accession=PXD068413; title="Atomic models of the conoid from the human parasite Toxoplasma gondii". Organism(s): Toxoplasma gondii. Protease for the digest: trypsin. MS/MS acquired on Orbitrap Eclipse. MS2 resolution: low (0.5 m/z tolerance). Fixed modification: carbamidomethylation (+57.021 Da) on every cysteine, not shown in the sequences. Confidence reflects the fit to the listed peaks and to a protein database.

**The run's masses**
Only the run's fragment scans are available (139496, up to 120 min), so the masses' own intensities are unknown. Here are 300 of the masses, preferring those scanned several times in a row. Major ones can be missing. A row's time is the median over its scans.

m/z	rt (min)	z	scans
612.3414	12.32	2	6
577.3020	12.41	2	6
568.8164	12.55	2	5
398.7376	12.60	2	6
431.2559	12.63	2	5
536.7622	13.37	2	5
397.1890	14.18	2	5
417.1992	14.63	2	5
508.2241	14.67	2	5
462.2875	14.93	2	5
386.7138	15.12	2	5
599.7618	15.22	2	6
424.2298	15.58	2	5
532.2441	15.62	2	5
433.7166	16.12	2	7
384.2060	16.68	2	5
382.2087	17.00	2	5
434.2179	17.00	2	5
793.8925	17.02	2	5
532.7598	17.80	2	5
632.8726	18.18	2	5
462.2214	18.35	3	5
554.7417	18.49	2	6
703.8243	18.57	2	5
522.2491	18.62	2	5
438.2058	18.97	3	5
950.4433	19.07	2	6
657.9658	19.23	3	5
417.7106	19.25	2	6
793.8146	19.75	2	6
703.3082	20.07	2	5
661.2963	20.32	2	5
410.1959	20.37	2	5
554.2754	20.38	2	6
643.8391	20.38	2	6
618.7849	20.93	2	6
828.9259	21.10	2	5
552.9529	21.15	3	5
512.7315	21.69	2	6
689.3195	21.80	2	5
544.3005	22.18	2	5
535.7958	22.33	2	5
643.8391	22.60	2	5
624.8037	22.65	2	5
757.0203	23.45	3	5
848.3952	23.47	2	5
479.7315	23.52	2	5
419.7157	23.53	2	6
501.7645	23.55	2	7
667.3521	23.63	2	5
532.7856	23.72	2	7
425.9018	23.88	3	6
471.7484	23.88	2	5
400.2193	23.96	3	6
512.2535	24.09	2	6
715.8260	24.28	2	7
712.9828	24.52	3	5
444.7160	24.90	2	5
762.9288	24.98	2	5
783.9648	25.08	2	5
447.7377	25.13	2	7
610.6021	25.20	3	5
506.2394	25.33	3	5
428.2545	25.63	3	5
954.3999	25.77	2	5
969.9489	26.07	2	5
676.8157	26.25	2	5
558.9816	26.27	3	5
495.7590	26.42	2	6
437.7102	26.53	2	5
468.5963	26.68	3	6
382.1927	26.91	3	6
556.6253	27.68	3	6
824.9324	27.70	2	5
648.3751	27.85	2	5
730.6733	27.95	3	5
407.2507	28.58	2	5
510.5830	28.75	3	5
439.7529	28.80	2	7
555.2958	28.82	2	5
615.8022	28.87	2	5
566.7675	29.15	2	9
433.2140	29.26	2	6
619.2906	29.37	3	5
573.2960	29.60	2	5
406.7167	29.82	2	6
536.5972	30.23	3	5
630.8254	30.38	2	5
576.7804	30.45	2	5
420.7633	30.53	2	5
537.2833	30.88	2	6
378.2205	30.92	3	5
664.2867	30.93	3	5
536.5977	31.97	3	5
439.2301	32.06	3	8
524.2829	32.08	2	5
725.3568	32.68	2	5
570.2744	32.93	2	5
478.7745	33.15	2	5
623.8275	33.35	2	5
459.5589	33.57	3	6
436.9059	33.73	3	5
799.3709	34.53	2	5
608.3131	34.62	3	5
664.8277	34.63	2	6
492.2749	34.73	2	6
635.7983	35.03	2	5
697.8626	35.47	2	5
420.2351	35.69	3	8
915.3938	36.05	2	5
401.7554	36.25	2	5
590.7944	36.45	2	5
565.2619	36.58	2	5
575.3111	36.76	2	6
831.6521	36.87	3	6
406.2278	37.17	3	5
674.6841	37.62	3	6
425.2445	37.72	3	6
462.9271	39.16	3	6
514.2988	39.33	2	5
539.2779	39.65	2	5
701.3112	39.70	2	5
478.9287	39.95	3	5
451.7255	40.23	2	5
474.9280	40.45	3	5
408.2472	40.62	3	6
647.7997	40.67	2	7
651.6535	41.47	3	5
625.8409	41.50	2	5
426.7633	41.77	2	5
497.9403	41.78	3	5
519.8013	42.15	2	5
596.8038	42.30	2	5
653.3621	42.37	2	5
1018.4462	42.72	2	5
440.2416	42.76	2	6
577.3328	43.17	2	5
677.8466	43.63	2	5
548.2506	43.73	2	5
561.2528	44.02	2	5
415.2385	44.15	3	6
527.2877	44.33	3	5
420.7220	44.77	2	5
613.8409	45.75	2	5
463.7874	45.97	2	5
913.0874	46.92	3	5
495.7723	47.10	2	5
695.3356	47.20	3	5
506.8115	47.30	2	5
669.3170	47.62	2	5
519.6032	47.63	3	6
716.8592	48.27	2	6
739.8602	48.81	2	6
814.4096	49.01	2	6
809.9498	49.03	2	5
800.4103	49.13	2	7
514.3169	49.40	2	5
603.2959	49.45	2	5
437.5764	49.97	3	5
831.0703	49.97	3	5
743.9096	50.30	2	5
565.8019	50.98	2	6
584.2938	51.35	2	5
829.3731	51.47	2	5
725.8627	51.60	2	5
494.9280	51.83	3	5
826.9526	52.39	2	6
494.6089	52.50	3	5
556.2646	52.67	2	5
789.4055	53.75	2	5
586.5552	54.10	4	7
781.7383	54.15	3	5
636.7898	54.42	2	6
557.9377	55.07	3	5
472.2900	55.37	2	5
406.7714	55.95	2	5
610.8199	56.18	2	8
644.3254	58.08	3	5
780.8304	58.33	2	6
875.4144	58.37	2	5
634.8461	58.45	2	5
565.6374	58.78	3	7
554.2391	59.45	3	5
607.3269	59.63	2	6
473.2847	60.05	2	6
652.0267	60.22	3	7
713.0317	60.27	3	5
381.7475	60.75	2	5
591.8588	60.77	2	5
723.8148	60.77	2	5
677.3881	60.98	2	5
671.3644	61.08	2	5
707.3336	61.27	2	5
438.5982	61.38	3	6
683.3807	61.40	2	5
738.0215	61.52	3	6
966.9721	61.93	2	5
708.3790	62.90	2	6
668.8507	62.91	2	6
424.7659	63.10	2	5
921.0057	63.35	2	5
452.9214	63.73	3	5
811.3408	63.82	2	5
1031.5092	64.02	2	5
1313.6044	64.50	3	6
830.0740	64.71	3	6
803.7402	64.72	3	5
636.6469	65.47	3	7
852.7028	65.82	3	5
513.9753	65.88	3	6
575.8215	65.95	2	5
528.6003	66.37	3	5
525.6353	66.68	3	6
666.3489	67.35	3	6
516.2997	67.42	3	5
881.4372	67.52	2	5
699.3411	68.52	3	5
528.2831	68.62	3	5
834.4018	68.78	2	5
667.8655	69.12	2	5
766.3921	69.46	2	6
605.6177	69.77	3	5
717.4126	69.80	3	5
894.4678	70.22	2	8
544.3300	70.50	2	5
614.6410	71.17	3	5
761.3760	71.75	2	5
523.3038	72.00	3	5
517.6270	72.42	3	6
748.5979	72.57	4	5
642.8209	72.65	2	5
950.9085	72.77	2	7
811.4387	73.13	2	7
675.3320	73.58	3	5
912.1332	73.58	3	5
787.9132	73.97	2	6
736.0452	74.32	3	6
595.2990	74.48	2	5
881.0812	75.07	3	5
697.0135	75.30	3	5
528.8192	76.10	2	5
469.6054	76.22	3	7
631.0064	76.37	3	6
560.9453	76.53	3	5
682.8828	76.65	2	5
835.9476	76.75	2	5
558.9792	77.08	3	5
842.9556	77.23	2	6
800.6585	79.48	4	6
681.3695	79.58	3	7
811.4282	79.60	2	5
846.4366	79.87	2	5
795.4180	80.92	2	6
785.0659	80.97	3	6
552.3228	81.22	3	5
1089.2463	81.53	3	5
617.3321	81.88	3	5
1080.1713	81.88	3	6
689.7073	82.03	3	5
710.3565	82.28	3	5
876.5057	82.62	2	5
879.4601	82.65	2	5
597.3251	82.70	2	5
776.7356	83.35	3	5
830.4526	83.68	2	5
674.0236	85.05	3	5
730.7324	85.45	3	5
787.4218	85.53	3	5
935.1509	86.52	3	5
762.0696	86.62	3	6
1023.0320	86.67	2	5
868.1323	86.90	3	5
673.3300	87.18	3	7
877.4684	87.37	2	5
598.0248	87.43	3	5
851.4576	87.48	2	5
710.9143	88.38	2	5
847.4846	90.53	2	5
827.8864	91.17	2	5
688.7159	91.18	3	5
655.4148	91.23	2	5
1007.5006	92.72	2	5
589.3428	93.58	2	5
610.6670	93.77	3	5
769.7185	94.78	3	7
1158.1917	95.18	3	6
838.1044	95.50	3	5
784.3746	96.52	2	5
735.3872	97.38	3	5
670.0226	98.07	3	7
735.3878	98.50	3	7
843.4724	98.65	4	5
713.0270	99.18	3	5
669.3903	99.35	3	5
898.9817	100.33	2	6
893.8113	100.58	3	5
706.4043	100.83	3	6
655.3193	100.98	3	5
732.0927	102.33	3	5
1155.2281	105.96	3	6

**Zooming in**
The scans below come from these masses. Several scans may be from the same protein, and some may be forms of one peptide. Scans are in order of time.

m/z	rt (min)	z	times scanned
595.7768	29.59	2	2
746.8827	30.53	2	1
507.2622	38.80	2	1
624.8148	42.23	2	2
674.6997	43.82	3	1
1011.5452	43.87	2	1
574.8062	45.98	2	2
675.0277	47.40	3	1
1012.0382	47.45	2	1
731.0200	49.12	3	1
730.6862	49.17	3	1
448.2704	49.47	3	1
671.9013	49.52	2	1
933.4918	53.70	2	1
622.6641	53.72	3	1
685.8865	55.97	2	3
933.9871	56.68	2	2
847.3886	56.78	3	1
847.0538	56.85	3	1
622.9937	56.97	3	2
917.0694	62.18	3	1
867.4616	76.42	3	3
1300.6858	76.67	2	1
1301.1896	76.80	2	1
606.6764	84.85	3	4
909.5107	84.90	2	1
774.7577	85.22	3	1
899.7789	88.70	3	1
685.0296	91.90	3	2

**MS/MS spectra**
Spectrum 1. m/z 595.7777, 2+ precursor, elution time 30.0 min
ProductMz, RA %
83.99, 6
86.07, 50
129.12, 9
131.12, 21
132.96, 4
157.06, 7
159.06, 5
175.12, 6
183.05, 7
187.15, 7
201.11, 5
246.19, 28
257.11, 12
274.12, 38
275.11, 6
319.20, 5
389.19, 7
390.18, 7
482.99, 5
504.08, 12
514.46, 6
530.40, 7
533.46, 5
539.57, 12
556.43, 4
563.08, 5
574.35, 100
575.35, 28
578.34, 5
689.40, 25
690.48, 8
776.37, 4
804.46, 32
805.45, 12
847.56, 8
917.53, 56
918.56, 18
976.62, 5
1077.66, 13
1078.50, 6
Explained peaks: 175.12 = y_1+, 319.20 = y_3+, 574.35 = y_6+, 689.40 = y_7+, 804.46 = y_8+, 917.53 = y_9+, 1077.66 = y_10+, 539.57 = y_10++, 274.12 = b_2+, 556.43 = y_6-H2O+, 530.40 = y_10-H2O++, 246.19 = a_2+, 575.35 = y_6+ iso1, 690.48 = y_7+ iso1, 805.45 = y_8+ iso1, 918.56 = y_9+ iso1, 1078.50 = y_10+ iso1
Leading candidate: ICLDDPSASGR 0.99

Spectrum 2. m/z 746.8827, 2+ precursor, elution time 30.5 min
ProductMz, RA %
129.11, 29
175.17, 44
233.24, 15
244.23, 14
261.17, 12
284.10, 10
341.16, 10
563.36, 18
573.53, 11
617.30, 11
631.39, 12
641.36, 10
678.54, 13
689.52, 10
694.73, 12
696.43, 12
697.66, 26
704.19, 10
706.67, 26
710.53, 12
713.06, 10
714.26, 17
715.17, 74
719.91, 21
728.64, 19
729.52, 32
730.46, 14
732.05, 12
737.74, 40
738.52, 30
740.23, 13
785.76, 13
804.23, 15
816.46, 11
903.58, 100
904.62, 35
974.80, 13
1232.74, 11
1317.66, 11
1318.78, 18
Explained peaks: 175.17 = y_1+, 563.36 = y_4+, 678.54 = y_5+, 903.58 = y_7+, 573.53 = y_9++, 1232.74 = y_10+, 261.17 = b_2+, 1318.78 = b_11+, 244.23 = b_2-NH3+, 233.24 = a_2+, 737.74 = prec-H2O++, 904.62 = y_7+ iso1
Leading candidate: M[+15.9949]LSNKPQDFQIR 0.80

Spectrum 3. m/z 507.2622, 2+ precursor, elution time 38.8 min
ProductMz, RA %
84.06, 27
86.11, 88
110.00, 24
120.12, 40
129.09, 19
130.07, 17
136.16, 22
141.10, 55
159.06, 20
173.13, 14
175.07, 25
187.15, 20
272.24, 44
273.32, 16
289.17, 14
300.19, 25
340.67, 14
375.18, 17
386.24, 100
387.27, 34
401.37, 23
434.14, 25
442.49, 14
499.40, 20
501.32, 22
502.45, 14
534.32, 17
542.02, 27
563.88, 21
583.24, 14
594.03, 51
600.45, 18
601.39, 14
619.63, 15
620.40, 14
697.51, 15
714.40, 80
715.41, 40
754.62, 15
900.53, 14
Explained peaks: 175.07 = y_1+, 289.17 = y_2+, 501.32 = y_4+, 600.45 = y_5+, 714.40 = y_6+, 900.53 = y_7+, 300.19 = b_2+, 272.24 = a_2+, 386.24 = y_3+ or a_3+, 159.06 = W immonium, 715.41 = y_6+ iso1
Leading candidate: LWNVDPNR 0.99

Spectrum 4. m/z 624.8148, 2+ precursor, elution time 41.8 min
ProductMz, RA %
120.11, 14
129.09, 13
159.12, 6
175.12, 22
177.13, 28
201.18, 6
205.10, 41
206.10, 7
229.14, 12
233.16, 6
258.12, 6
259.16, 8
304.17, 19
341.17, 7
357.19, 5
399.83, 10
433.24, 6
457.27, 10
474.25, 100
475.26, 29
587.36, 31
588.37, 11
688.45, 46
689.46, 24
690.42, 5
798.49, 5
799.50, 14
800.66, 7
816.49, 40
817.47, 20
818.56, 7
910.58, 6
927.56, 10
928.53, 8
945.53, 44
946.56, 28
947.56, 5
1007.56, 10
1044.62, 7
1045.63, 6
Explained peaks: 175.12 = y_1+, 474.25 = y_4+, 587.36 = y_5+, 688.45 = y_6+, 816.49 = y_7+, 945.53 = y_8+, 1044.62 = y_9+, 205.10 = b_2+, 304.17 = b_3+, 433.24 = b_4+, 457.27 = y_4-NH3+, 798.49 = y_7-H2O+, 799.50 = y_7-NH3+, 399.83 = y_7-H2O++, 927.56 = y_8-H2O+, 177.13 = a_2+, 120.11 = F immonium, 475.26 = y_4+ iso1, 588.37 = y_5+ iso1, 689.46 = y_6+ iso1, 800.66 = y_7-NH3+ iso1, 817.47 = y_7+ iso1, 946.56 = y_8+ iso1
Leading candidate: GFVEQTLPSDR 0.99

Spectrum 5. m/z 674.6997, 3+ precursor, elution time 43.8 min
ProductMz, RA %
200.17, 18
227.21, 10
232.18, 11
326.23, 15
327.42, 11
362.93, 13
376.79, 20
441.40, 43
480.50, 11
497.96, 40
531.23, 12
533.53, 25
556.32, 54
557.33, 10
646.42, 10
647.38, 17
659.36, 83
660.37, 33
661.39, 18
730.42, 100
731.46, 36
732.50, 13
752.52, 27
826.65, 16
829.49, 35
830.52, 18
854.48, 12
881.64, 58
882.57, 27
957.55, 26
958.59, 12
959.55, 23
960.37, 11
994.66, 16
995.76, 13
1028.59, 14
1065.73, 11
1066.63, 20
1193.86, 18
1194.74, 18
Explained peaks: 531.23 = y_5+, 659.36 = y_7+, 730.42 = y_8+, 829.49 = y_9+, 957.55 = y_10+, 1028.59 = y_11+, 556.32 = b_5+, 752.52 = b_7+, 376.79 = b_7++, 881.64 = b_8+, 441.40 = b_8++, 994.66 = b_9+, 497.96 = b_9++, 1065.73 = b_10+, 533.53 = b_10++, 1193.86 = b_11+, 557.33 = b_5+ iso1, 660.37 = y_7+ iso1, 731.46 = y_8+ iso1, 830.52 = y_9+ iso1, 882.57 = b_8+ iso1, 958.59 = y_10+ iso1
Leading candidate: RLASQPVELAQVAGANNGAR 0.99

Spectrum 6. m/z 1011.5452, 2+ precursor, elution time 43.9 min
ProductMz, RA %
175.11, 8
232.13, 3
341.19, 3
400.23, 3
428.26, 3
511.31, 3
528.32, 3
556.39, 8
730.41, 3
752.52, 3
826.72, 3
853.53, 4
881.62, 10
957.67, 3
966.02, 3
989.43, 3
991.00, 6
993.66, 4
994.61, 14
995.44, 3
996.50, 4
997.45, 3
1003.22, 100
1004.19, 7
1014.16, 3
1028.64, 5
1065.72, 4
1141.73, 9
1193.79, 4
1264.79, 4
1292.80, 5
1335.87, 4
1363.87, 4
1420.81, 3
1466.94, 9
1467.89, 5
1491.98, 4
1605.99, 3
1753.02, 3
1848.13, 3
Same neutral mass as scan 5, in a different charge state and at about the same time. Shared peaks include that scan's b_7+, b_8+, b_9+, b_10+, b_11+, y_8+, y_10+ and y_11+.
Explained peaks: 175.11 = y_1+, 730.41 = y_8+, 957.67 = y_10+, 1028.64 = y_11+, 1141.73 = y_12+, 1466.94 = y_15+, 1753.02 = y_18+, 341.19 = b_3+, 428.26 = b_4+, 556.39 = b_5+, 752.52 = b_7+, 881.62 = b_8+, 994.61 = b_9+, 1065.72 = b_10+, 1193.79 = b_11+, 1292.80 = b_12+, 1363.87 = b_13+, 1420.81 = b_14+, 1491.98 = b_15+, 1605.99 = b_16+, 528.32 = a_5+, 853.53 = a_8+, 1264.79 = a_12+, 1335.87 = a_13+, 995.44 = b_9+ iso1, 1467.89 = y_15+ iso1
Leading candidate: RLASQPVELAQVAGANNGAR 0.99

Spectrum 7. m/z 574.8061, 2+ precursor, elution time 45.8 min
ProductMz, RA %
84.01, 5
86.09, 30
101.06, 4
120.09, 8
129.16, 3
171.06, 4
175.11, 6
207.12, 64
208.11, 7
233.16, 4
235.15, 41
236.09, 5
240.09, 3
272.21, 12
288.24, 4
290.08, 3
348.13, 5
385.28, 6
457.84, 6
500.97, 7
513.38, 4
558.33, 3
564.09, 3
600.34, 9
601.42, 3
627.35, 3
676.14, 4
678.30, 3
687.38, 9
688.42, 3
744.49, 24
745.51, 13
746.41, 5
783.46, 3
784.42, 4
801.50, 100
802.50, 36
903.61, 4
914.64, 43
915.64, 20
Explained peaks: 175.11 = y_1+, 272.21 = y_2+, 385.28 = y_3+, 513.38 = y_4+, 600.34 = y_5+, 687.38 = y_6+, 744.49 = y_7+, 801.50 = y_8+, 914.64 = y_9+, 457.84 = y_9++, 235.15 = b_2+, 348.13 = b_3+, 783.46 = y_8-H2O+, 784.42 = y_8-NH3+, 207.12 = a_2+, 86.09 = L/I immonium, 120.09 = F immonium, 601.42 = y_5+ iso1, 688.42 = y_6+ iso1, 745.51 = y_7+ iso1, 802.50 = y_8+ iso1, 915.64 = y_9+ iso1
Leading candidate: SFLGGSSQLPR 0.99

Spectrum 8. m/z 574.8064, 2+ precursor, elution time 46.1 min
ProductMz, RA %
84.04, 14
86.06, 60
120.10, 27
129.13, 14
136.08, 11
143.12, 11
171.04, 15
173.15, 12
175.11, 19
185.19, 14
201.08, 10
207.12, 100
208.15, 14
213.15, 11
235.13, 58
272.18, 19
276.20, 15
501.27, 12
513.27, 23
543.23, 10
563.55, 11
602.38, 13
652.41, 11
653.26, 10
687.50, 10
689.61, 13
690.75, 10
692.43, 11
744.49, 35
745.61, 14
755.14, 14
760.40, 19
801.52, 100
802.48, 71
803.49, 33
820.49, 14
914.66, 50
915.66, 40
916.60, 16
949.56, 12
Same precursor as scan 7 and at about the same time. Recurring here: that scan's b_2+, y_1+, y_2+, y_4+, y_6+, y_7+, y_8+ and y_9+.
Explained peaks: 175.11 = y_1+, 272.18 = y_2+, 513.27 = y_4+, 687.50 = y_6+, 744.49 = y_7+, 801.52 = y_8+, 914.66 = y_9+, 235.13 = b_2+, 207.12 = a_2+, 86.06 = L/I immonium, 120.10 = F immonium, 745.61 = y_7+ iso1
Leading candidate: SFLGGSSQLPR 0.99

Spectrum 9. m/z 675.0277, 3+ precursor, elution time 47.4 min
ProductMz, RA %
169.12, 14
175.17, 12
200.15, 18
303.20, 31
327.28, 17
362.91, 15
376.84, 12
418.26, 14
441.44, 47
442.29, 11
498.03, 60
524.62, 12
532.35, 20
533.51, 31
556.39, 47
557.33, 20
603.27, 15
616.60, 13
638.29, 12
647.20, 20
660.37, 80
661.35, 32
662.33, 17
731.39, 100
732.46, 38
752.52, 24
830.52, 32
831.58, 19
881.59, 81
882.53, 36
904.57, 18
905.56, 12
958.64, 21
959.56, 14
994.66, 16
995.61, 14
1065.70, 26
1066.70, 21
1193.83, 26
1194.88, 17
Compared with scan 5, the neutral mass is about 0.98 Da heavier. Recurring here: scan 5's b_7++, b_8+, b_8++, b_9+, b_9++, b_10+, b_10++ and b_11+.
Explained peaks: 175.17 = y_1+, 303.20 = y_3+, 418.26 = y_4+, 532.35 = y_5+, 603.27 = y_6+, 660.37 = y_7+, 731.39 = y_8+, 830.52 = y_9+, 958.64 = y_10+, 556.39 = b_5+, 327.28 = b_6++, 752.52 = b_7+, 376.84 = b_7++, 881.59 = b_8+, 441.44 = b_8++, 994.66 = b_9+, 498.03 = b_9++, 1065.70 = b_10+, 533.51 = b_10++, 1193.83 = b_11+, 647.20 = b_12++, 524.62 = b_10-H2O++, 557.33 = b_5+ iso1, 661.35 = y_7+ iso1, 732.46 = y_8+ iso1, 831.58 = y_9+ iso1, 882.53 = b_8+ iso1, 959.56 = y_10+ iso1, 1066.70 = b_10+ iso1, 1194.88 = b_11+ iso1
Leading candidate: RLASQPVELAQVAGANN[+0.9840]GAR 0.98

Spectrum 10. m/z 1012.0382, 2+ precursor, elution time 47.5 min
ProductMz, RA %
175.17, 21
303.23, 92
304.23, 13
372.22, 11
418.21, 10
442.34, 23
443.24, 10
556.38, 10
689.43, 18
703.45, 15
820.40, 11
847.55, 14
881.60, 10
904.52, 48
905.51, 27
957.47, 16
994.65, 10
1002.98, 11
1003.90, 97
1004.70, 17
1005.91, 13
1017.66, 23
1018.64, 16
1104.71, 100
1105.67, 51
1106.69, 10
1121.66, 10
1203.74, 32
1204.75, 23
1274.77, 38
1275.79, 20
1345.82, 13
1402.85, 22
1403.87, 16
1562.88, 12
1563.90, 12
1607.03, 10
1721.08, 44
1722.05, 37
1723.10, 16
Explained peaks: 175.17 = y_1+, 303.23 = y_3+, 418.21 = y_4+, 556.38 = b_5+, 881.60 = b_8+, 994.65 = b_9+, 1721.08 = b_17+, 1274.77 = b_12-H2O+, 1345.82 = b_13-H2O+, 1402.85 = b_14-H2O+, 1002.98 = prec-H2O++, 1003.90 = prec-NH3++, 1722.05 = b_17+ iso1
Leading candidate: RLASQPVELAQVAGANN[+0.9840]GAR 0.35

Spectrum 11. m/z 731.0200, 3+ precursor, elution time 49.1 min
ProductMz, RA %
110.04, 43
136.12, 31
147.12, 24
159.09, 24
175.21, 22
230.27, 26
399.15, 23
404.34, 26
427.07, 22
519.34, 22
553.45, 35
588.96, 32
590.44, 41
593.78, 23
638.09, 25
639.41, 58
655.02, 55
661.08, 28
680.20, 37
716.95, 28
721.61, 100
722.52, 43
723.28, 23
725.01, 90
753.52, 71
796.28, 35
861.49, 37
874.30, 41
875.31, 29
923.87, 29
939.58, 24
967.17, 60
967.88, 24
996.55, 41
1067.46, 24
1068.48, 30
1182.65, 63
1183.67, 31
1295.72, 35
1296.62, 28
Explained peaks: 175.21 = y_1+, 404.34 = y_3+, 519.34 = y_4+, 590.44 = y_5+, 753.52 = y_6+, 427.07 = y_7++, 939.58 = y_8+, 996.55 = y_9+, 1067.46 = y_10+, 1182.65 = y_11+, 1295.72 = y_12+, 716.95 = y_13++, 796.28 = y_15++, 874.30 = y_17++, 923.87 = y_18++, 967.17 = y_19++, 553.45 = b_11-H2O++, 588.96 = b_12-H2O++, 661.08 = b_14-H2O++, 230.27 = a_2+, 725.01 = prec-H2O+++, 110.04 = H immonium, 136.12 = Y immonium, 1183.67 = y_11+ iso1, 1296.62 = y_12+ iso1
Leading candidate: QESVGVSAHLDAGSVYADQTR with an M+1 precursor 0.99

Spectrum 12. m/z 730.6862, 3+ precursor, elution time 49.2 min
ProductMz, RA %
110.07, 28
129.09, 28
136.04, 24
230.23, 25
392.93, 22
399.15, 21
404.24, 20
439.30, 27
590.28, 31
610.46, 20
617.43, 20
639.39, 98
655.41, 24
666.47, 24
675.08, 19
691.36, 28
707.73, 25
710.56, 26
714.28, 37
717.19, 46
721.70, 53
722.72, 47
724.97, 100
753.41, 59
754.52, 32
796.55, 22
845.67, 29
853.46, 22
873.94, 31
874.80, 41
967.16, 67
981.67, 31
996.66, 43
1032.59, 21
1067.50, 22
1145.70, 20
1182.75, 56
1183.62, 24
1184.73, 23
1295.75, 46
Explained peaks: 404.24 = y_3+, 590.28 = y_5+, 753.41 = y_6+, 996.66 = y_9+, 1067.50 = y_10+, 1182.75 = y_11+, 1295.75 = y_12+, 717.19 = y_13++, 845.67 = y_16++, 873.94 = y_17++, 967.16 = y_19++, 617.43 = b_13-H2O++, 710.56 = b_15-H2O++, 230.23 = a_2+, 724.97 = prec-H2O+++, 110.07 = H immonium, 136.04 = Y immonium, 754.52 = y_6+ iso1, 1183.62 = y_11+ iso1
Leading candidate: QESVGVSAHLDAGSVYADQTR 0.99

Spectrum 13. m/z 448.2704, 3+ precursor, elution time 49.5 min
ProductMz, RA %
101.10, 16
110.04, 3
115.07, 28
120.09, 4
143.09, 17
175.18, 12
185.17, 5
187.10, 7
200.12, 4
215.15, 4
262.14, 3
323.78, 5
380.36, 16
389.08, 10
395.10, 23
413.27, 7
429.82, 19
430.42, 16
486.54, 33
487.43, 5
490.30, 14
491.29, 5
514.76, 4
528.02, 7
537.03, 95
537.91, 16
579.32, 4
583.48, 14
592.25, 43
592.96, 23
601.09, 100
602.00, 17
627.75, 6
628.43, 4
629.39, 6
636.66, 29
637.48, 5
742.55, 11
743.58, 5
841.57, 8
Explained peaks: 175.18 = y_1+, 490.30 = y_4+, 323.78 = y_5++, 380.36 = y_6++, 429.82 = y_7++, 486.54 = y_8++, 537.03 = y_9++, 601.09 = y_10++, 636.66 = y_11++, 143.09 = b_2+, 628.43 = y_5-H2O+, 629.39 = y_5-NH3+, 742.55 = y_6-NH3+, 841.57 = y_7-NH3+, 528.02 = y_9-H2O++, 115.07 = a_2+, 120.09 = F immonium, 491.29 = y_4+ iso1, 743.58 = y_6-NH3+ iso1
Leading candidate: AAQTLVLRPFAR 0.99

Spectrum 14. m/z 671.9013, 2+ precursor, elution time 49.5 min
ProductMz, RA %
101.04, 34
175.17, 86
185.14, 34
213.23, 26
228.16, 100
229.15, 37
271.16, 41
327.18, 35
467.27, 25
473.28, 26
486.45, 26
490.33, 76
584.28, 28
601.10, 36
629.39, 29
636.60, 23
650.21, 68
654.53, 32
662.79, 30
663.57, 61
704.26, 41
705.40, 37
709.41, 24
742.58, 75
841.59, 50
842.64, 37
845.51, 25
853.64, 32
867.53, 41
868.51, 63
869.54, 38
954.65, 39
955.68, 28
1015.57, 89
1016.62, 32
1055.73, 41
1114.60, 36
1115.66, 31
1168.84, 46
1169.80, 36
Same neutral mass as scan 13, at another charge and at about the same time. The peaks in common include that scan's y_1+, y_4+, y_8++, y_10++ and y_11++.
Explained peaks: 175.17 = y_1+, 490.33 = y_4+, 486.45 = y_8++, 601.10 = y_10++, 636.60 = y_11++, 271.16 = b_3+, 584.28 = b_6+, 853.64 = b_8+, 1168.84 = b_11+, 228.16 = y_2-H2O+, 473.28 = y_4-NH3+, 629.39 = y_5-NH3+, 467.27 = b_5-H2O+, 662.79 = prec-H2O++, 1169.80 = b_11+ iso1
Leading candidate: AAQTLVLRPFAR 0.99

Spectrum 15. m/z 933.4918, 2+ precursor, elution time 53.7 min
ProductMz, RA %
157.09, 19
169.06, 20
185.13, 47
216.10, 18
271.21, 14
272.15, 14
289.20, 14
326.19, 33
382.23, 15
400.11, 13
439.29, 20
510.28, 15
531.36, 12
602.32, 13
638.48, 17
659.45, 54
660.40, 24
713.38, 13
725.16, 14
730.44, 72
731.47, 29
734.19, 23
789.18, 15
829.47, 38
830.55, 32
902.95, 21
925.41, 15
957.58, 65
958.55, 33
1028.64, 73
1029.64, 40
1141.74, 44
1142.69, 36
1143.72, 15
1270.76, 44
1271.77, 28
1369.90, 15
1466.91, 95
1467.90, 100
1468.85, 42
Compared with scan 6, this peptide measures about 156.11 Da lighter. The peaks in common include that scan's y_8+, y_10+, y_11+, y_12+ and y_15+. Moved by the same mass: that scan's b_3+ to 185.13 (b_2+ here), b_4+ to 272.15 (b_3+ here).
Explained peaks: 531.36 = y_5+, 602.32 = y_6+, 659.45 = y_7+, 730.44 = y_8+, 829.47 = y_9+, 957.58 = y_10+, 1028.64 = y_11+, 1141.74 = y_12+, 1270.76 = y_13+, 1369.90 = y_14+, 1466.91 = y_15+, 734.19 = y_15++, 185.13 = b_2+, 272.15 = b_3+, 713.38 = y_8-NH3+, 725.16 = y_15-H2O++, 789.18 = y_16-H2O++, 382.23 = b_4-H2O+, 157.09 = a_2+ or y_1-H2O+, 925.41 = prec-NH3++, 660.40 = y_7+ iso1, 731.47 = y_8+ iso1, 958.55 = y_10+ iso1, 1029.64 = y_11+ iso1, 1142.69 = y_12+ iso1, 1271.77 = y_13+ iso1, 1467.90 = y_15+ iso1
Leading candidate: LASQPVELAQVAGANNGAR 0.99

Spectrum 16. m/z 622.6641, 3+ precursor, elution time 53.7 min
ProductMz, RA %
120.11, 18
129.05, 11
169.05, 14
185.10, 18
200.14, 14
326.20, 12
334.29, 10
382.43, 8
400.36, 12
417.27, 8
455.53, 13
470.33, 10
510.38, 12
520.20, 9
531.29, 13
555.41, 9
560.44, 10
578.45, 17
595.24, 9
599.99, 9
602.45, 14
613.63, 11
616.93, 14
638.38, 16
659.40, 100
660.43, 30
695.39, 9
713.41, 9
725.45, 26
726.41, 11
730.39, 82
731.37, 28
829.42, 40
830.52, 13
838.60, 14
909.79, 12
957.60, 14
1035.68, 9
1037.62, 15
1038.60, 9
The same neutral mass as scan 15, in a different charge state and at about the same time. The peaks in common include scan 15's b_2+, y_5+, y_6+, y_7+, y_8+, y_9+ and y_10+.
Explained peaks: 417.27 = y_4+, 531.29 = y_5+, 602.45 = y_6+, 659.40 = y_7+, 730.39 = y_8+, 829.42 = y_9+, 957.60 = y_10+, 185.10 = b_2+, 400.36 = b_4+, 838.60 = b_8+, 455.53 = b_9++, 1037.62 = b_10+, 713.41 = y_8-NH3+, 578.45 = b_6-H2O+, 510.38 = b_10-H2O++, 725.45 = b_7+ or b_15++, 616.93 = prec-H2O+++, 660.43 = y_7+ iso1, 731.37 = y_8+ iso1, 830.52 = y_9+ iso1, 1038.60 = b_10+ iso1
Leading candidate: LASQPVELAQVAGANNGAR 0.99

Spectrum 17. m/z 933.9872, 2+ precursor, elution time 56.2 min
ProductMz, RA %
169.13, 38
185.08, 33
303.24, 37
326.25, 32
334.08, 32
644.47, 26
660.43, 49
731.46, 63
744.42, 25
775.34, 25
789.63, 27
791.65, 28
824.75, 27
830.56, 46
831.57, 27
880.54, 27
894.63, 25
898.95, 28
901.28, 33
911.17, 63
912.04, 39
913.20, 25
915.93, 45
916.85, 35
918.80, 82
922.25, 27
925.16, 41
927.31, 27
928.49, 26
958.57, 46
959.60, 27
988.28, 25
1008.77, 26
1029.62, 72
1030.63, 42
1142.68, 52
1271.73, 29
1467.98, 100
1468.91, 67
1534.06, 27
Compared with scan 9, this peptide measures about 156.10 Da lighter. The peaks in common include scan 9's y_3+, y_7+, y_8+, y_9+ and y_10+.
Explained peaks: 303.24 = y_3+, 660.43 = y_7+, 731.46 = y_8+, 830.56 = y_9+, 958.57 = y_10+, 1029.62 = y_11+, 1142.68 = y_12+, 1271.73 = y_13+, 1467.98 = y_15+, 185.08 = b_2+, 789.63 = y_16-H2O++, 925.16 = prec-H2O++, 831.57 = y_9+ iso1, 959.60 = y_10+ iso1, 1030.63 = y_11+ iso1, 1468.91 = y_15+ iso1
Leading candidate: LASQPVELAQVAGANN[+0.9840]GAR 0.95

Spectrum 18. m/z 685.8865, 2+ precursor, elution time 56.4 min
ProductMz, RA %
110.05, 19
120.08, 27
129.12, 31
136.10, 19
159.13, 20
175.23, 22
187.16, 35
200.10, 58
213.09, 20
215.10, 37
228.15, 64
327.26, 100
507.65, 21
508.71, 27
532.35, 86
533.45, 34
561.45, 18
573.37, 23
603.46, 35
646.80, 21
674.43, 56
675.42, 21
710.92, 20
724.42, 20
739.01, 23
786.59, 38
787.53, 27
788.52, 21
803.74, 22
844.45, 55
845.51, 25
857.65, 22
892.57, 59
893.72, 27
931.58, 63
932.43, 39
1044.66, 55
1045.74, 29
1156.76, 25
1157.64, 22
Explained peaks: 532.35 = y_6+, 603.46 = y_7+, 674.43 = y_8+, 787.53 = y_9+, 844.45 = y_10+, 931.58 = y_11+, 1044.66 = y_12+, 228.15 = b_2+, 327.26 = b_3+, 129.12 = y_1-H2O+, 187.16 = y_2-NH3+, 200.10 = a_2+, 533.45 = y_6+ iso1, 675.42 = y_8+ iso1, 845.51 = y_10+ iso1, 932.43 = y_11+ iso1, 1045.74 = y_12+ iso1
Leading candidate: NLVLSGIAAPSSGGK 0.99

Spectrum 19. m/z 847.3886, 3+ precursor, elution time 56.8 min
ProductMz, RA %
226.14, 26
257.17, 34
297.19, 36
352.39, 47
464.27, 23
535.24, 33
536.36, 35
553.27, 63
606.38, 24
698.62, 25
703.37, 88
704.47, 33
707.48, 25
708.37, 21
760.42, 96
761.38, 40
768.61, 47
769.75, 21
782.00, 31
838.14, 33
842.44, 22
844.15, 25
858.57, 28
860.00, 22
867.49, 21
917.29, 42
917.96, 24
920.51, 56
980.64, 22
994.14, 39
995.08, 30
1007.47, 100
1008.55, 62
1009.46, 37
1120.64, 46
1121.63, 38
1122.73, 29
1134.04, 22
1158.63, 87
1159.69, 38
Explained peaks: 606.38 = y_5+, 703.37 = y_6+, 352.39 = y_6++, 760.42 = y_7+, 920.51 = y_8+, 1007.47 = y_9+, 1120.64 = y_10+, 917.29 = y_17++, 994.14 = y_19++, 257.17 = b_2+, 553.27 = b_5+, 707.48 = b_7+, 464.27 = b_4-H2O+, 704.47 = y_6+ iso1, 761.38 = y_7+ iso1, 1008.55 = y_9+ iso1, 1121.63 = y_10+ iso1
Leading candidate: QQPQAPGPPASSCLLSCGPPSSCR with an M+1 precursor 0.90

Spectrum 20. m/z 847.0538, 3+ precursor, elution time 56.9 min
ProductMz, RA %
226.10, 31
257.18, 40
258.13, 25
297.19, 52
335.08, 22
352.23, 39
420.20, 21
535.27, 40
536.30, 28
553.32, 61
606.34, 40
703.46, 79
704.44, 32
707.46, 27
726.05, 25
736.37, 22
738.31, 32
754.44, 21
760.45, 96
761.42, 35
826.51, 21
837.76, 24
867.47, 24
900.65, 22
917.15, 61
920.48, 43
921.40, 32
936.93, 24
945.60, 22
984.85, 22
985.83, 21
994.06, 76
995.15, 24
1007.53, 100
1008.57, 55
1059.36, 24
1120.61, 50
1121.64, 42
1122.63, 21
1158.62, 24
Explained peaks: 606.34 = y_5+, 703.46 = y_6+, 352.23 = y_6++, 760.45 = y_7+, 920.48 = y_8+, 1007.53 = y_9+, 1120.61 = y_10+, 917.15 = y_17++, 945.60 = y_18++, 994.06 = y_19++, 257.18 = b_2+, 553.32 = b_5+, 707.46 = b_7+, 704.44 = y_6+ iso1, 761.42 = y_7+ iso1, 921.40 = y_8+ iso1, 1008.57 = y_9+ iso1, 1121.64 = y_10+ iso1
Leading candidate: QQPQAPGPPASSCLLSCGPPSSCR 0.99

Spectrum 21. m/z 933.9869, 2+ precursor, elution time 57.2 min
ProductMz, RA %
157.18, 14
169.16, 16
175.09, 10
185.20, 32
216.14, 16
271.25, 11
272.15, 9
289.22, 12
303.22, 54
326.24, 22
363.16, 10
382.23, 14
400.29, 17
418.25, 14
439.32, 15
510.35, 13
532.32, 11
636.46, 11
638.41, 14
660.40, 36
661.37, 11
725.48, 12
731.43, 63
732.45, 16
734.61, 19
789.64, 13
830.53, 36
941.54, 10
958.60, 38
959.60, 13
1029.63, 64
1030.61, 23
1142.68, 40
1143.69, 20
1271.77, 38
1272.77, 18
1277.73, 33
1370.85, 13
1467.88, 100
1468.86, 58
Same precursor as scan 17. Recurring here: that scan's y_7+, y_8+, y_9+, y_10+, y_11+, y_12+, y_13+ and y_15+.
Explained peaks: 175.09 = y_1+, 303.22 = y_3+, 418.25 = y_4+, 532.32 = y_5+, 660.40 = y_7+, 731.43 = y_8+, 830.53 = y_9+, 958.60 = y_10+, 1029.63 = y_11+, 1142.68 = y_12+, 1271.77 = y_13+, 636.46 = y_13++, 1370.85 = y_14+, 1467.88 = y_15+, 734.61 = y_15++, 185.20 = b_2+, 400.29 = b_4+, 725.48 = b_7+, 941.54 = y_10-NH3+, 789.64 = y_16-H2O++, 382.23 = b_4-H2O+, 157.18 = a_2+ or y_1-H2O+, 661.37 = y_7+ iso1, 732.45 = y_8+ iso1, 959.60 = y_10+ iso1, 1030.61 = y_11+ iso1, 1143.69 = y_12+ iso1, 1272.77 = y_13+ iso1, 1468.86 = y_15+ iso1
Leading candidate: LASQPVELAQVAGANN[+0.9840]GAR 0.98

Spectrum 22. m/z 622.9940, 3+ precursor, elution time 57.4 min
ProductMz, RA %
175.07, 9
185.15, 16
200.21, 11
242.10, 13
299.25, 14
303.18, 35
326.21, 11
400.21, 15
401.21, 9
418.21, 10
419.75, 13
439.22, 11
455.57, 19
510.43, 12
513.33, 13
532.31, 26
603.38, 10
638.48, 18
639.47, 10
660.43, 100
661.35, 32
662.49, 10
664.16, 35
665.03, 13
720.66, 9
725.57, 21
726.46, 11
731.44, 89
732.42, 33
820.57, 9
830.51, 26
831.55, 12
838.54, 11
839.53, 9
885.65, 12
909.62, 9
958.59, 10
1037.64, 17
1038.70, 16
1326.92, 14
The same neutral mass as scan 17, in a different charge state. The peaks in common include scan 17's b_2+, y_3+, y_7+, y_8+, y_9+ and y_10+.
Explained peaks: 175.07 = y_1+, 303.18 = y_3+, 418.21 = y_4+, 532.31 = y_5+, 603.38 = y_6+, 660.43 = y_7+, 731.44 = y_8+, 830.51 = y_9+, 958.59 = y_10+, 185.15 = b_2+, 400.21 = b_4+, 838.54 = b_8+, 909.62 = b_9+, 455.57 = b_9++, 1037.64 = b_10+, 820.57 = b_8-H2O+, 510.43 = b_10-H2O++, 661.35 = y_7+ iso1, 732.42 = y_8+ iso1, 831.55 = y_9+ iso1
Leading candidate: LASQPVELAQVAGANN[+0.9840]GAR 0.98

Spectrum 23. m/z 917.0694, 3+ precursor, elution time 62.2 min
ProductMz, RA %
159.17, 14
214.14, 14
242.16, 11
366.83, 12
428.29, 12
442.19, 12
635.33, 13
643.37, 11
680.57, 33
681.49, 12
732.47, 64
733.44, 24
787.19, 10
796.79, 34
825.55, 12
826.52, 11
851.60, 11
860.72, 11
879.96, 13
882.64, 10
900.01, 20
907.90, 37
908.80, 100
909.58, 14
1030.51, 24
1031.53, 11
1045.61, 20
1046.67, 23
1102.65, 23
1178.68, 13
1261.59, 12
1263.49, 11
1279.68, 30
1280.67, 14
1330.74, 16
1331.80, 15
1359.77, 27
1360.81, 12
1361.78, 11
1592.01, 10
Explained peaks: 635.33 = y_5+, 732.47 = y_6+, 366.83 = y_6++, 1045.61 = y_9+, 1102.65 = y_10+, 1359.77 = y_12+, 680.57 = y_12++, 860.72 = y_15++, 1030.51 = b_10+, 851.60 = y_15-H2O++, 442.19 = b_5-H2O+, 643.37 = b_12-H2O++, 159.17 = W immonium, 733.44 = y_6+ iso1, 1031.53 = b_10+ iso1, 1360.81 = y_12+ iso1
Leading candidate: SEATAQHSFAWSSPCGPSEPPSEFR 0.90

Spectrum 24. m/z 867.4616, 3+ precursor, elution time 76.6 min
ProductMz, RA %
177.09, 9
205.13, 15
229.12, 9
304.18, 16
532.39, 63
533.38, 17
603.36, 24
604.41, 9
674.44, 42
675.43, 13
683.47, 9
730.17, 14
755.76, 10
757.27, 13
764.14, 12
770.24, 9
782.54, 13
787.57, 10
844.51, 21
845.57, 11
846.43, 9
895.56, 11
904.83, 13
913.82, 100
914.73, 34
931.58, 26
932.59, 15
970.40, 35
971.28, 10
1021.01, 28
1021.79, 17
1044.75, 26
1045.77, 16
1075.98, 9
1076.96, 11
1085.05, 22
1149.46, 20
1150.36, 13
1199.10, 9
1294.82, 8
Against scan 18, the neutral mass is about 1229.60 Da heavier. Recurring here: scan 18's y_6+, y_7+, y_8+, y_9+, y_10+, y_11+ and y_12+.
Explained peaks: 532.39 = y_6+, 603.36 = y_7+, 674.44 = y_8+, 787.57 = y_9+, 844.51 = y_10+, 931.58 = y_11+, 1044.75 = y_12+, 764.14 = y_16++, 913.82 = y_19++, 970.40 = y_20++, 1021.01 = y_21++, 1085.05 = y_22++, 1149.46 = y_23++, 205.13 = b_2+, 304.18 = b_3+, 177.09 = a_2+, 1199.10 = b_24++ or y_24++, 604.41 = y_7+ iso1, 675.43 = y_8+ iso1, 845.57 = y_10+ iso1, 932.59 = y_11+ iso1, 1045.77 = y_12+ iso1
Leading candidate: GFVEQTLPSDRNLVLSGIAAPSSGGK 0.99

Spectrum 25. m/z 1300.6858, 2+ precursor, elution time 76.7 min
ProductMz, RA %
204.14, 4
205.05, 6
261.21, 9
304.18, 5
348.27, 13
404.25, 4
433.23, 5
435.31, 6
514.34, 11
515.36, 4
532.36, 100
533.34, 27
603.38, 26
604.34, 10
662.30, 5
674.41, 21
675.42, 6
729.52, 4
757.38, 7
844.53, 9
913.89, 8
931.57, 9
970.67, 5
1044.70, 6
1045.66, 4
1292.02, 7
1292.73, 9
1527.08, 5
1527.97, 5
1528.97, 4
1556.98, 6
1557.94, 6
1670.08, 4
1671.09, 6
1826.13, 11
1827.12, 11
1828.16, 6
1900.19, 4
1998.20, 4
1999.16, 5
The same neutral mass as scan 24, at another charge and at about the same time. Shared peaks include that scan's b_3+, y_6+, y_7+, y_8+, y_10+, y_11+, y_12+ and y_19++.
Explained peaks: 204.14 = y_2+, 261.21 = y_3+, 348.27 = y_4+, 435.31 = y_5+, 532.36 = y_6+, 603.38 = y_7+, 674.41 = y_8+, 844.53 = y_10+, 931.57 = y_11+, 1044.70 = y_12+, 1527.08 = y_16+, 1826.13 = y_19+, 913.89 = y_19++, 205.05 = b_2+, 304.18 = b_3+, 433.23 = b_4+, 662.30 = b_6+, 729.52 = b_13++, 1556.98 = b_14+, 1670.08 = b_15+, 1998.20 = b_19+, 514.34 = y_6-H2O+, 757.38 = b_7-H2O+, 604.34 = y_7+ iso1, 675.42 = y_8+ iso1, 1045.66 = y_12+ iso1, 1527.97 = y_16+ iso1, 1557.94 = b_14+ iso1, 1671.09 = b_15+ iso1, 1827.12 = y_19+ iso1, 1999.16 = b_19+ iso1
Leading candidate: GFVEQTLPSDRNLVLSGIAAPSSGGK 0.99

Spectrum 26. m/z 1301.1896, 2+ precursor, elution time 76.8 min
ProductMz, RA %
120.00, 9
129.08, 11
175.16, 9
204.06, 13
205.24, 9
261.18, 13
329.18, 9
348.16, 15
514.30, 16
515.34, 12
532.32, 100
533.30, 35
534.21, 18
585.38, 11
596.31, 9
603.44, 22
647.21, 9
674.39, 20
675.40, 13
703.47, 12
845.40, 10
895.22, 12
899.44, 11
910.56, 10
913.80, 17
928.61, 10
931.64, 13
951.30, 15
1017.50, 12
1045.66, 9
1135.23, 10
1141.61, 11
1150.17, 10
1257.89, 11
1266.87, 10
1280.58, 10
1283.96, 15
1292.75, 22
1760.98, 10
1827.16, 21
Explained peaks: 204.06 = y_2+, 261.18 = y_3+, 348.16 = y_4+, 532.32 = y_6+, 603.44 = y_7+, 674.39 = y_8+, 931.64 = y_11+, 913.80 = y_19++, 129.08 = y_1-H2O+, 514.30 = y_6-H2O+, 585.38 = y_7-H2O+, 120.00 = F immonium, 533.30 = y_6+ iso1
Leading candidate: GFVEQTLPSDRNLVLSGIAAPSSGGK with an M+1 precursor 0.90

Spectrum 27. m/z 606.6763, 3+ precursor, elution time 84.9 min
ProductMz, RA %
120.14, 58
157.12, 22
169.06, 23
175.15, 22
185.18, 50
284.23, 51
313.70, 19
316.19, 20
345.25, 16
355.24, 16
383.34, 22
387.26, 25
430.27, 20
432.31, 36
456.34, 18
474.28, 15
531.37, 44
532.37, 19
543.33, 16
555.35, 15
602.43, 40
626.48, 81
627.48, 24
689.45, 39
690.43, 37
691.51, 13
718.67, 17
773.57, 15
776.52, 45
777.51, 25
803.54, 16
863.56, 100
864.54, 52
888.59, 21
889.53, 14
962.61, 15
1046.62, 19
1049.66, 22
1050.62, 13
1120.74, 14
Explained peaks: 175.15 = y_1+, 345.25 = y_3+, 432.31 = y_4+, 531.37 = y_5+, 602.43 = y_6+, 689.45 = y_7+, 776.52 = y_8+, 863.56 = y_9+, 962.61 = y_10+, 1049.66 = y_11+, 1120.74 = y_12+, 718.67 = y_15++, 185.18 = b_2+, 284.23 = b_3+, 383.34 = b_4+, 157.12 = y_1-H2O+ or a_2+, 120.14 = F immonium, 532.37 = y_5+ iso1, 777.51 = y_8+ iso1, 864.54 = y_9+ iso1, 1050.62 = y_11+ iso1
Leading candidate: LAVVPAFASVSSSAVSGLR 0.99

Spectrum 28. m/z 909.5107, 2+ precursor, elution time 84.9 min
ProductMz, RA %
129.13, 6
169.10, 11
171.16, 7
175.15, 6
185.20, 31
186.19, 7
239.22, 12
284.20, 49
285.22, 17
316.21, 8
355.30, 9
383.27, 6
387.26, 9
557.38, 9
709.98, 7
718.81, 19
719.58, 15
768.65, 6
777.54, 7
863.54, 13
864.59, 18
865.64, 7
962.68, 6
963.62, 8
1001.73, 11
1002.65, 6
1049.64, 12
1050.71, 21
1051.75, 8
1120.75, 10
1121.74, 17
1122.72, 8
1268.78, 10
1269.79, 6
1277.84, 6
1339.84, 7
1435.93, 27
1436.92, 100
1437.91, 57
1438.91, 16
The same neutral mass as scan 27, in a different charge state and at about the same time. Shared peaks include that scan's b_3+, b_4+, y_1+, y_9+, y_10+, y_11+, y_12+ and y_15++.
Explained peaks: 175.15 = y_1+, 863.54 = y_9+, 962.68 = y_10+, 1049.64 = y_11+, 1120.75 = y_12+, 1435.93 = y_15+, 718.81 = y_15++, 185.20 = b_2+, 284.20 = b_3+, 383.27 = b_4+, 355.30 = a_4+
Leading candidate: LAVVPAFASVSSSAVSGLR 0.90

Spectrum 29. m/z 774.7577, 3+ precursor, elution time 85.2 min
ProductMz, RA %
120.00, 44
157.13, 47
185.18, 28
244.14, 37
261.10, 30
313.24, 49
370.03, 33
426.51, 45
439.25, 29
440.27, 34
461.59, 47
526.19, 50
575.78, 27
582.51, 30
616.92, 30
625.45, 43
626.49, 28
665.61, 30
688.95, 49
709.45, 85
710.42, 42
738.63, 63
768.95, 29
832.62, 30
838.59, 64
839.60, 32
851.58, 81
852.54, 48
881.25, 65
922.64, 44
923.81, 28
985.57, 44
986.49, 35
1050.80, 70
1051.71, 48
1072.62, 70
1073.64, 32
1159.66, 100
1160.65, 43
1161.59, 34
Explained peaks: 439.25 = y_3+, 709.45 = y_6+, 838.59 = y_7+, 985.57 = y_8+, 1072.62 = y_9+, 1159.66 = y_10+, 625.45 = b_5+, 313.24 = b_5++, 738.63 = b_6+, 370.03 = b_6++, 851.58 = b_7+, 426.51 = b_7++, 922.64 = b_8+, 1050.80 = b_9+, 526.19 = b_9++, 582.51 = b_10++, 768.95 = prec-H2O+++, 120.00 = F immonium, 710.42 = y_6+ iso1, 839.60 = y_7+ iso1, 852.54 = b_7+ iso1, 923.81 = b_8+ iso1, 986.49 = y_8+ iso1, 1051.71 = b_9+ iso1, 1073.64 = y_9+ iso1, 1160.65 = y_10+ iso1
Leading candidate: LRQVQLLAQLSSFEGNVYTR 0.99

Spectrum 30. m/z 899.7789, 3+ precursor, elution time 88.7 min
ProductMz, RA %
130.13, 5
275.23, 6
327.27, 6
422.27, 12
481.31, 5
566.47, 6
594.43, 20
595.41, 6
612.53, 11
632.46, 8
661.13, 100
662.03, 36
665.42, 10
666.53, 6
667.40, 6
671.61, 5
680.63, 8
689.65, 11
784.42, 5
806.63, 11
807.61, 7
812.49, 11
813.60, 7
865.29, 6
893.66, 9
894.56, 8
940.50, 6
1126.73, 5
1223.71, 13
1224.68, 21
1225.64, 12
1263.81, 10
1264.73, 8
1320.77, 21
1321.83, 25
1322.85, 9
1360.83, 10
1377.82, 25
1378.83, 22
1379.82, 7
Explained peaks: 275.23 = y_3+, 422.27 = y_4+, 665.42 = y_6+, 812.49 = y_7+, 940.50 = y_8+, 1126.73 = y_9+, 1223.71 = y_10+, 612.53 = y_10++, 1320.77 = y_11+, 661.13 = y_11++, 327.27 = b_3+, 481.31 = b_5+, 594.43 = b_6+, 806.63 = b_8+, 893.66 = b_9+, 1263.81 = b_13+, 632.46 = b_13++, 1377.82 = b_14+, 689.65 = b_14++, 130.13 = y_1-NH3+, 680.63 = b_14-H2O++, 566.47 = a_6+, 595.41 = b_6+ iso1, 807.61 = b_8+ iso1, 813.60 = y_7+ iso1, 1264.73 = b_13+ iso1, 1378.83 = b_14+ iso1
Leading candidate: LGRPGLPDSPSGENPPWQFGWFGAK 0.99

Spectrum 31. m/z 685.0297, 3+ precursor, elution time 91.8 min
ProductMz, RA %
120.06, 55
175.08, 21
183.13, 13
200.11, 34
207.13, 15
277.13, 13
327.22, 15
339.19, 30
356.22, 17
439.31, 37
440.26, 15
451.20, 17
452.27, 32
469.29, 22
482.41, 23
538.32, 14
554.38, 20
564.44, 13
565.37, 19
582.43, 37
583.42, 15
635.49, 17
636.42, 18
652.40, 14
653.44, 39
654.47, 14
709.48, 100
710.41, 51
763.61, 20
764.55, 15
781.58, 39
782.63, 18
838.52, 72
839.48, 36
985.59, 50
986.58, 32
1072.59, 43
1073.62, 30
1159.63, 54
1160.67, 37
Against scan 29, the neutral mass is about 269.18 Da lighter. Shared peaks include scan 29's y_3+, y_6+, y_7+, y_8+, y_9+ and y_10+. Moved by the same mass: that scan's b_5+ to 356.22 (b_3+ here), b_6+ to 469.29 (b_4+ here), b_7+ to 582.43 (b_5+ here), b_8+ to 653.44 (b_6+ here), b_9+ to 781.58 (b_7+ here).
Explained peaks: 175.08 = y_1+, 439.31 = y_3+, 538.32 = y_4+, 652.40 = y_5+, 709.48 = y_6+, 838.52 = y_7+, 985.59 = y_8+, 1072.59 = y_9+, 1159.63 = y_10+, 356.22 = b_3+, 469.29 = b_4+, 582.43 = b_5+, 653.44 = b_6+, 781.58 = b_7+, 564.44 = b_5-H2O+, 565.37 = b_5-NH3+, 635.49 = b_6-H2O+, 636.42 = b_6-NH3+, 763.61 = b_7-H2O+, 482.41 = b_9-H2O++, 200.11 = a_2+, 554.38 = a_5+, 120.06 = F immonium, 440.26 = y_3+ iso1, 583.42 = b_5+ iso1, 654.47 = b_6+ iso1, 710.41 = y_6+ iso1, 782.63 = b_7+ iso1, 839.48 = y_7+ iso1, 986.58 = y_8+ iso1, 1073.62 = y_9+ iso1, 1160.67 = y_10+ iso1
Leading candidate: QVQLLAQLSSFEGNVYTR 0.99

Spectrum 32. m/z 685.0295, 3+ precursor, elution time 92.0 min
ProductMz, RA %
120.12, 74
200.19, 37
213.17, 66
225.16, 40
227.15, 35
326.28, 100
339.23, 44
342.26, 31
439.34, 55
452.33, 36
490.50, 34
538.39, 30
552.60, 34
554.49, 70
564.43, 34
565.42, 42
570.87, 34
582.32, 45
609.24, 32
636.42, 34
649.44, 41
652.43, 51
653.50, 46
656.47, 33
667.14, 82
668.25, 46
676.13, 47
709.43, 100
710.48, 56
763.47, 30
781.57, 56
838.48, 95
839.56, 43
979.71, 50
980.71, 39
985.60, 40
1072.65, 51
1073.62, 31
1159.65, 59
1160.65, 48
Same precursor as scan 31 and at about the same time. Shared peaks include scan 31's y_3+, y_4+, y_5+, y_6+, y_7+, y_8+, y_9+ and y_10+.
Explained peaks: 439.34 = y_3+, 538.39 = y_4+, 652.43 = y_5+, 709.43 = y_6+, 838.48 = y_7+, 985.60 = y_8+, 1072.65 = y_9+, 1159.65 = y_10+, 582.32 = b_5+, 781.57 = b_7+, 564.43 = b_5-H2O+, 763.47 = b_7-H2O+, 200.19 = a_2+, 120.12 = F immonium, 710.48 = y_6+ iso1, 839.56 = y_7+ iso1, 1073.62 = y_9+ iso1, 1160.65 = y_10+ iso1
Leading candidate: QVQLLAQLSSFEGNVYTR 0.99

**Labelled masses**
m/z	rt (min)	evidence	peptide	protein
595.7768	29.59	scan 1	ICLDDPSASGR	Apicomplexan specific, related protein (A0A7J6K1F3)
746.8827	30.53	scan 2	M[+15.9949]LSNKPQDFQIR (uncertain)	-
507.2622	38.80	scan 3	LWNVDPNR	Apicomplexan specific, related protein (A0A7J6K1F3)
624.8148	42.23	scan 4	GFVEQTLPSDR	Apicomplexan specific, related protein (A0A7J6K1F3)
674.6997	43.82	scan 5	RLASQPVELAQVAGANNGAR	Apicomplexan specific, related protein (A0A7J6K1F3)
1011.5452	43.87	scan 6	RLASQPVELAQVAGANNGAR	Apicomplexan specific, related protein (A0A7J6K1F3)
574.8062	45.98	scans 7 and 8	SFLGGSSQLPR	Apicomplexan specific, related protein (A0A7J6K1F3)
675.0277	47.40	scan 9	RLASQPVELAQVAGANN[+0.9840]GAR	Apicomplexan specific, related protein (A0A7J6K1F3)
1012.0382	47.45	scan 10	RLASQPVELAQVAGANN[+0.9840]GAR (only a guess)	Apicomplexan specific, related protein (A0A7J6K1F3), if the peptide is right
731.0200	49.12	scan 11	QESVGVSAHLDAGSVYADQTR with an M+1 precursor	Apicomplexan specific, related protein (A0A7J6K1F3)
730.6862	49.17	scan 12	QESVGVSAHLDAGSVYADQTR	Apicomplexan specific, related protein (A0A7J6K1F3)
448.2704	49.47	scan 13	AAQTLVLRPFAR	Apicomplexan specific, related protein (A0A7J6K1F3)
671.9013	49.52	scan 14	AAQTLVLRPFAR	Apicomplexan specific, related protein (A0A7J6K1F3)
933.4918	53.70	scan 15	LASQPVELAQVAGANNGAR	Apicomplexan specific, related protein (A0A7J6K1F3)
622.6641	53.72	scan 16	LASQPVELAQVAGANNGAR	Apicomplexan specific, related protein (A0A7J6K1F3)
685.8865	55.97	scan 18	NLVLSGIAAPSSGGK	Apicomplexan specific, related protein (A0A7J6K1F3)
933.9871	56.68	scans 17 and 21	LASQPVELAQVAGANN[+0.9840]GAR	Apicomplexan specific, related protein (A0A7J6K1F3)
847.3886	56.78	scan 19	QQPQAPGPPASSCLLSCGPPSSCR with an M+1 precursor	Apicomplexan specific, related protein (A0A7J6K1F3)
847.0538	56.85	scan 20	QQPQAPGPPASSCLLSCGPPSSCR	Apicomplexan specific, related protein (A0A7J6K1F3)
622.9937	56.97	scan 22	LASQPVELAQVAGANN[+0.9840]GAR	Apicomplexan specific, related protein (A0A7J6K1F3)
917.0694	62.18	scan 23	SEATAQHSFAWSSPCGPSEPPSEFR	Apicomplexan specific, related protein (A0A7J6K1F3)
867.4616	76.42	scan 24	GFVEQTLPSDRNLVLSGIAAPSSGGK	Apicomplexan specific, related protein (A0A7J6K1F3)
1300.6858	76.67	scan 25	GFVEQTLPSDRNLVLSGIAAPSSGGK	Apicomplexan specific, related protein (A0A7J6K1F3)
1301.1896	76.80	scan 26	GFVEQTLPSDRNLVLSGIAAPSSGGK with an M+1 precursor	Apicomplexan specific, related protein (A0A7J6K1F3)
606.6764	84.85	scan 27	LAVVPAFASVSSSAVSGLR	Apicomplexan specific, related protein (A0A7J6K1F3)
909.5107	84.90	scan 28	LAVVPAFASVSSSAVSGLR	Apicomplexan specific, related protein (A0A7J6K1F3)
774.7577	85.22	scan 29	LRQVQLLAQLSSFEGNVYTR	Apicomplexan specific, related protein (A0A7J6K1F3)
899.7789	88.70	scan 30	LGRPGLPDSPSGENPPWQFGWFGAK	Apicomplexan specific, related protein (A0A7J6K1F3)
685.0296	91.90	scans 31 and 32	QVQLLAQLSSFEGNVYTR	Apicomplexan specific, related protein (A0A7J6K1F3)

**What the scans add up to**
- Scans 1, 3, 4, 5, 6, 7, 8, 9, 11, 12, 13, 14, 15, 16, 17, 18, 19, 20, 21, 22, 23, 24, 25, 26, 27, 28, 29, 30, 31 and 32: 16 peptides of Apicomplexan specific, related protein (TGRH88_043580, A0A7J6K1F3). These scans cover residues 361-380, 386-405, 410-417, 436-460, 475-512, 524-604 and 611-640 of its 1003 residues. Scan 10 may belong here too.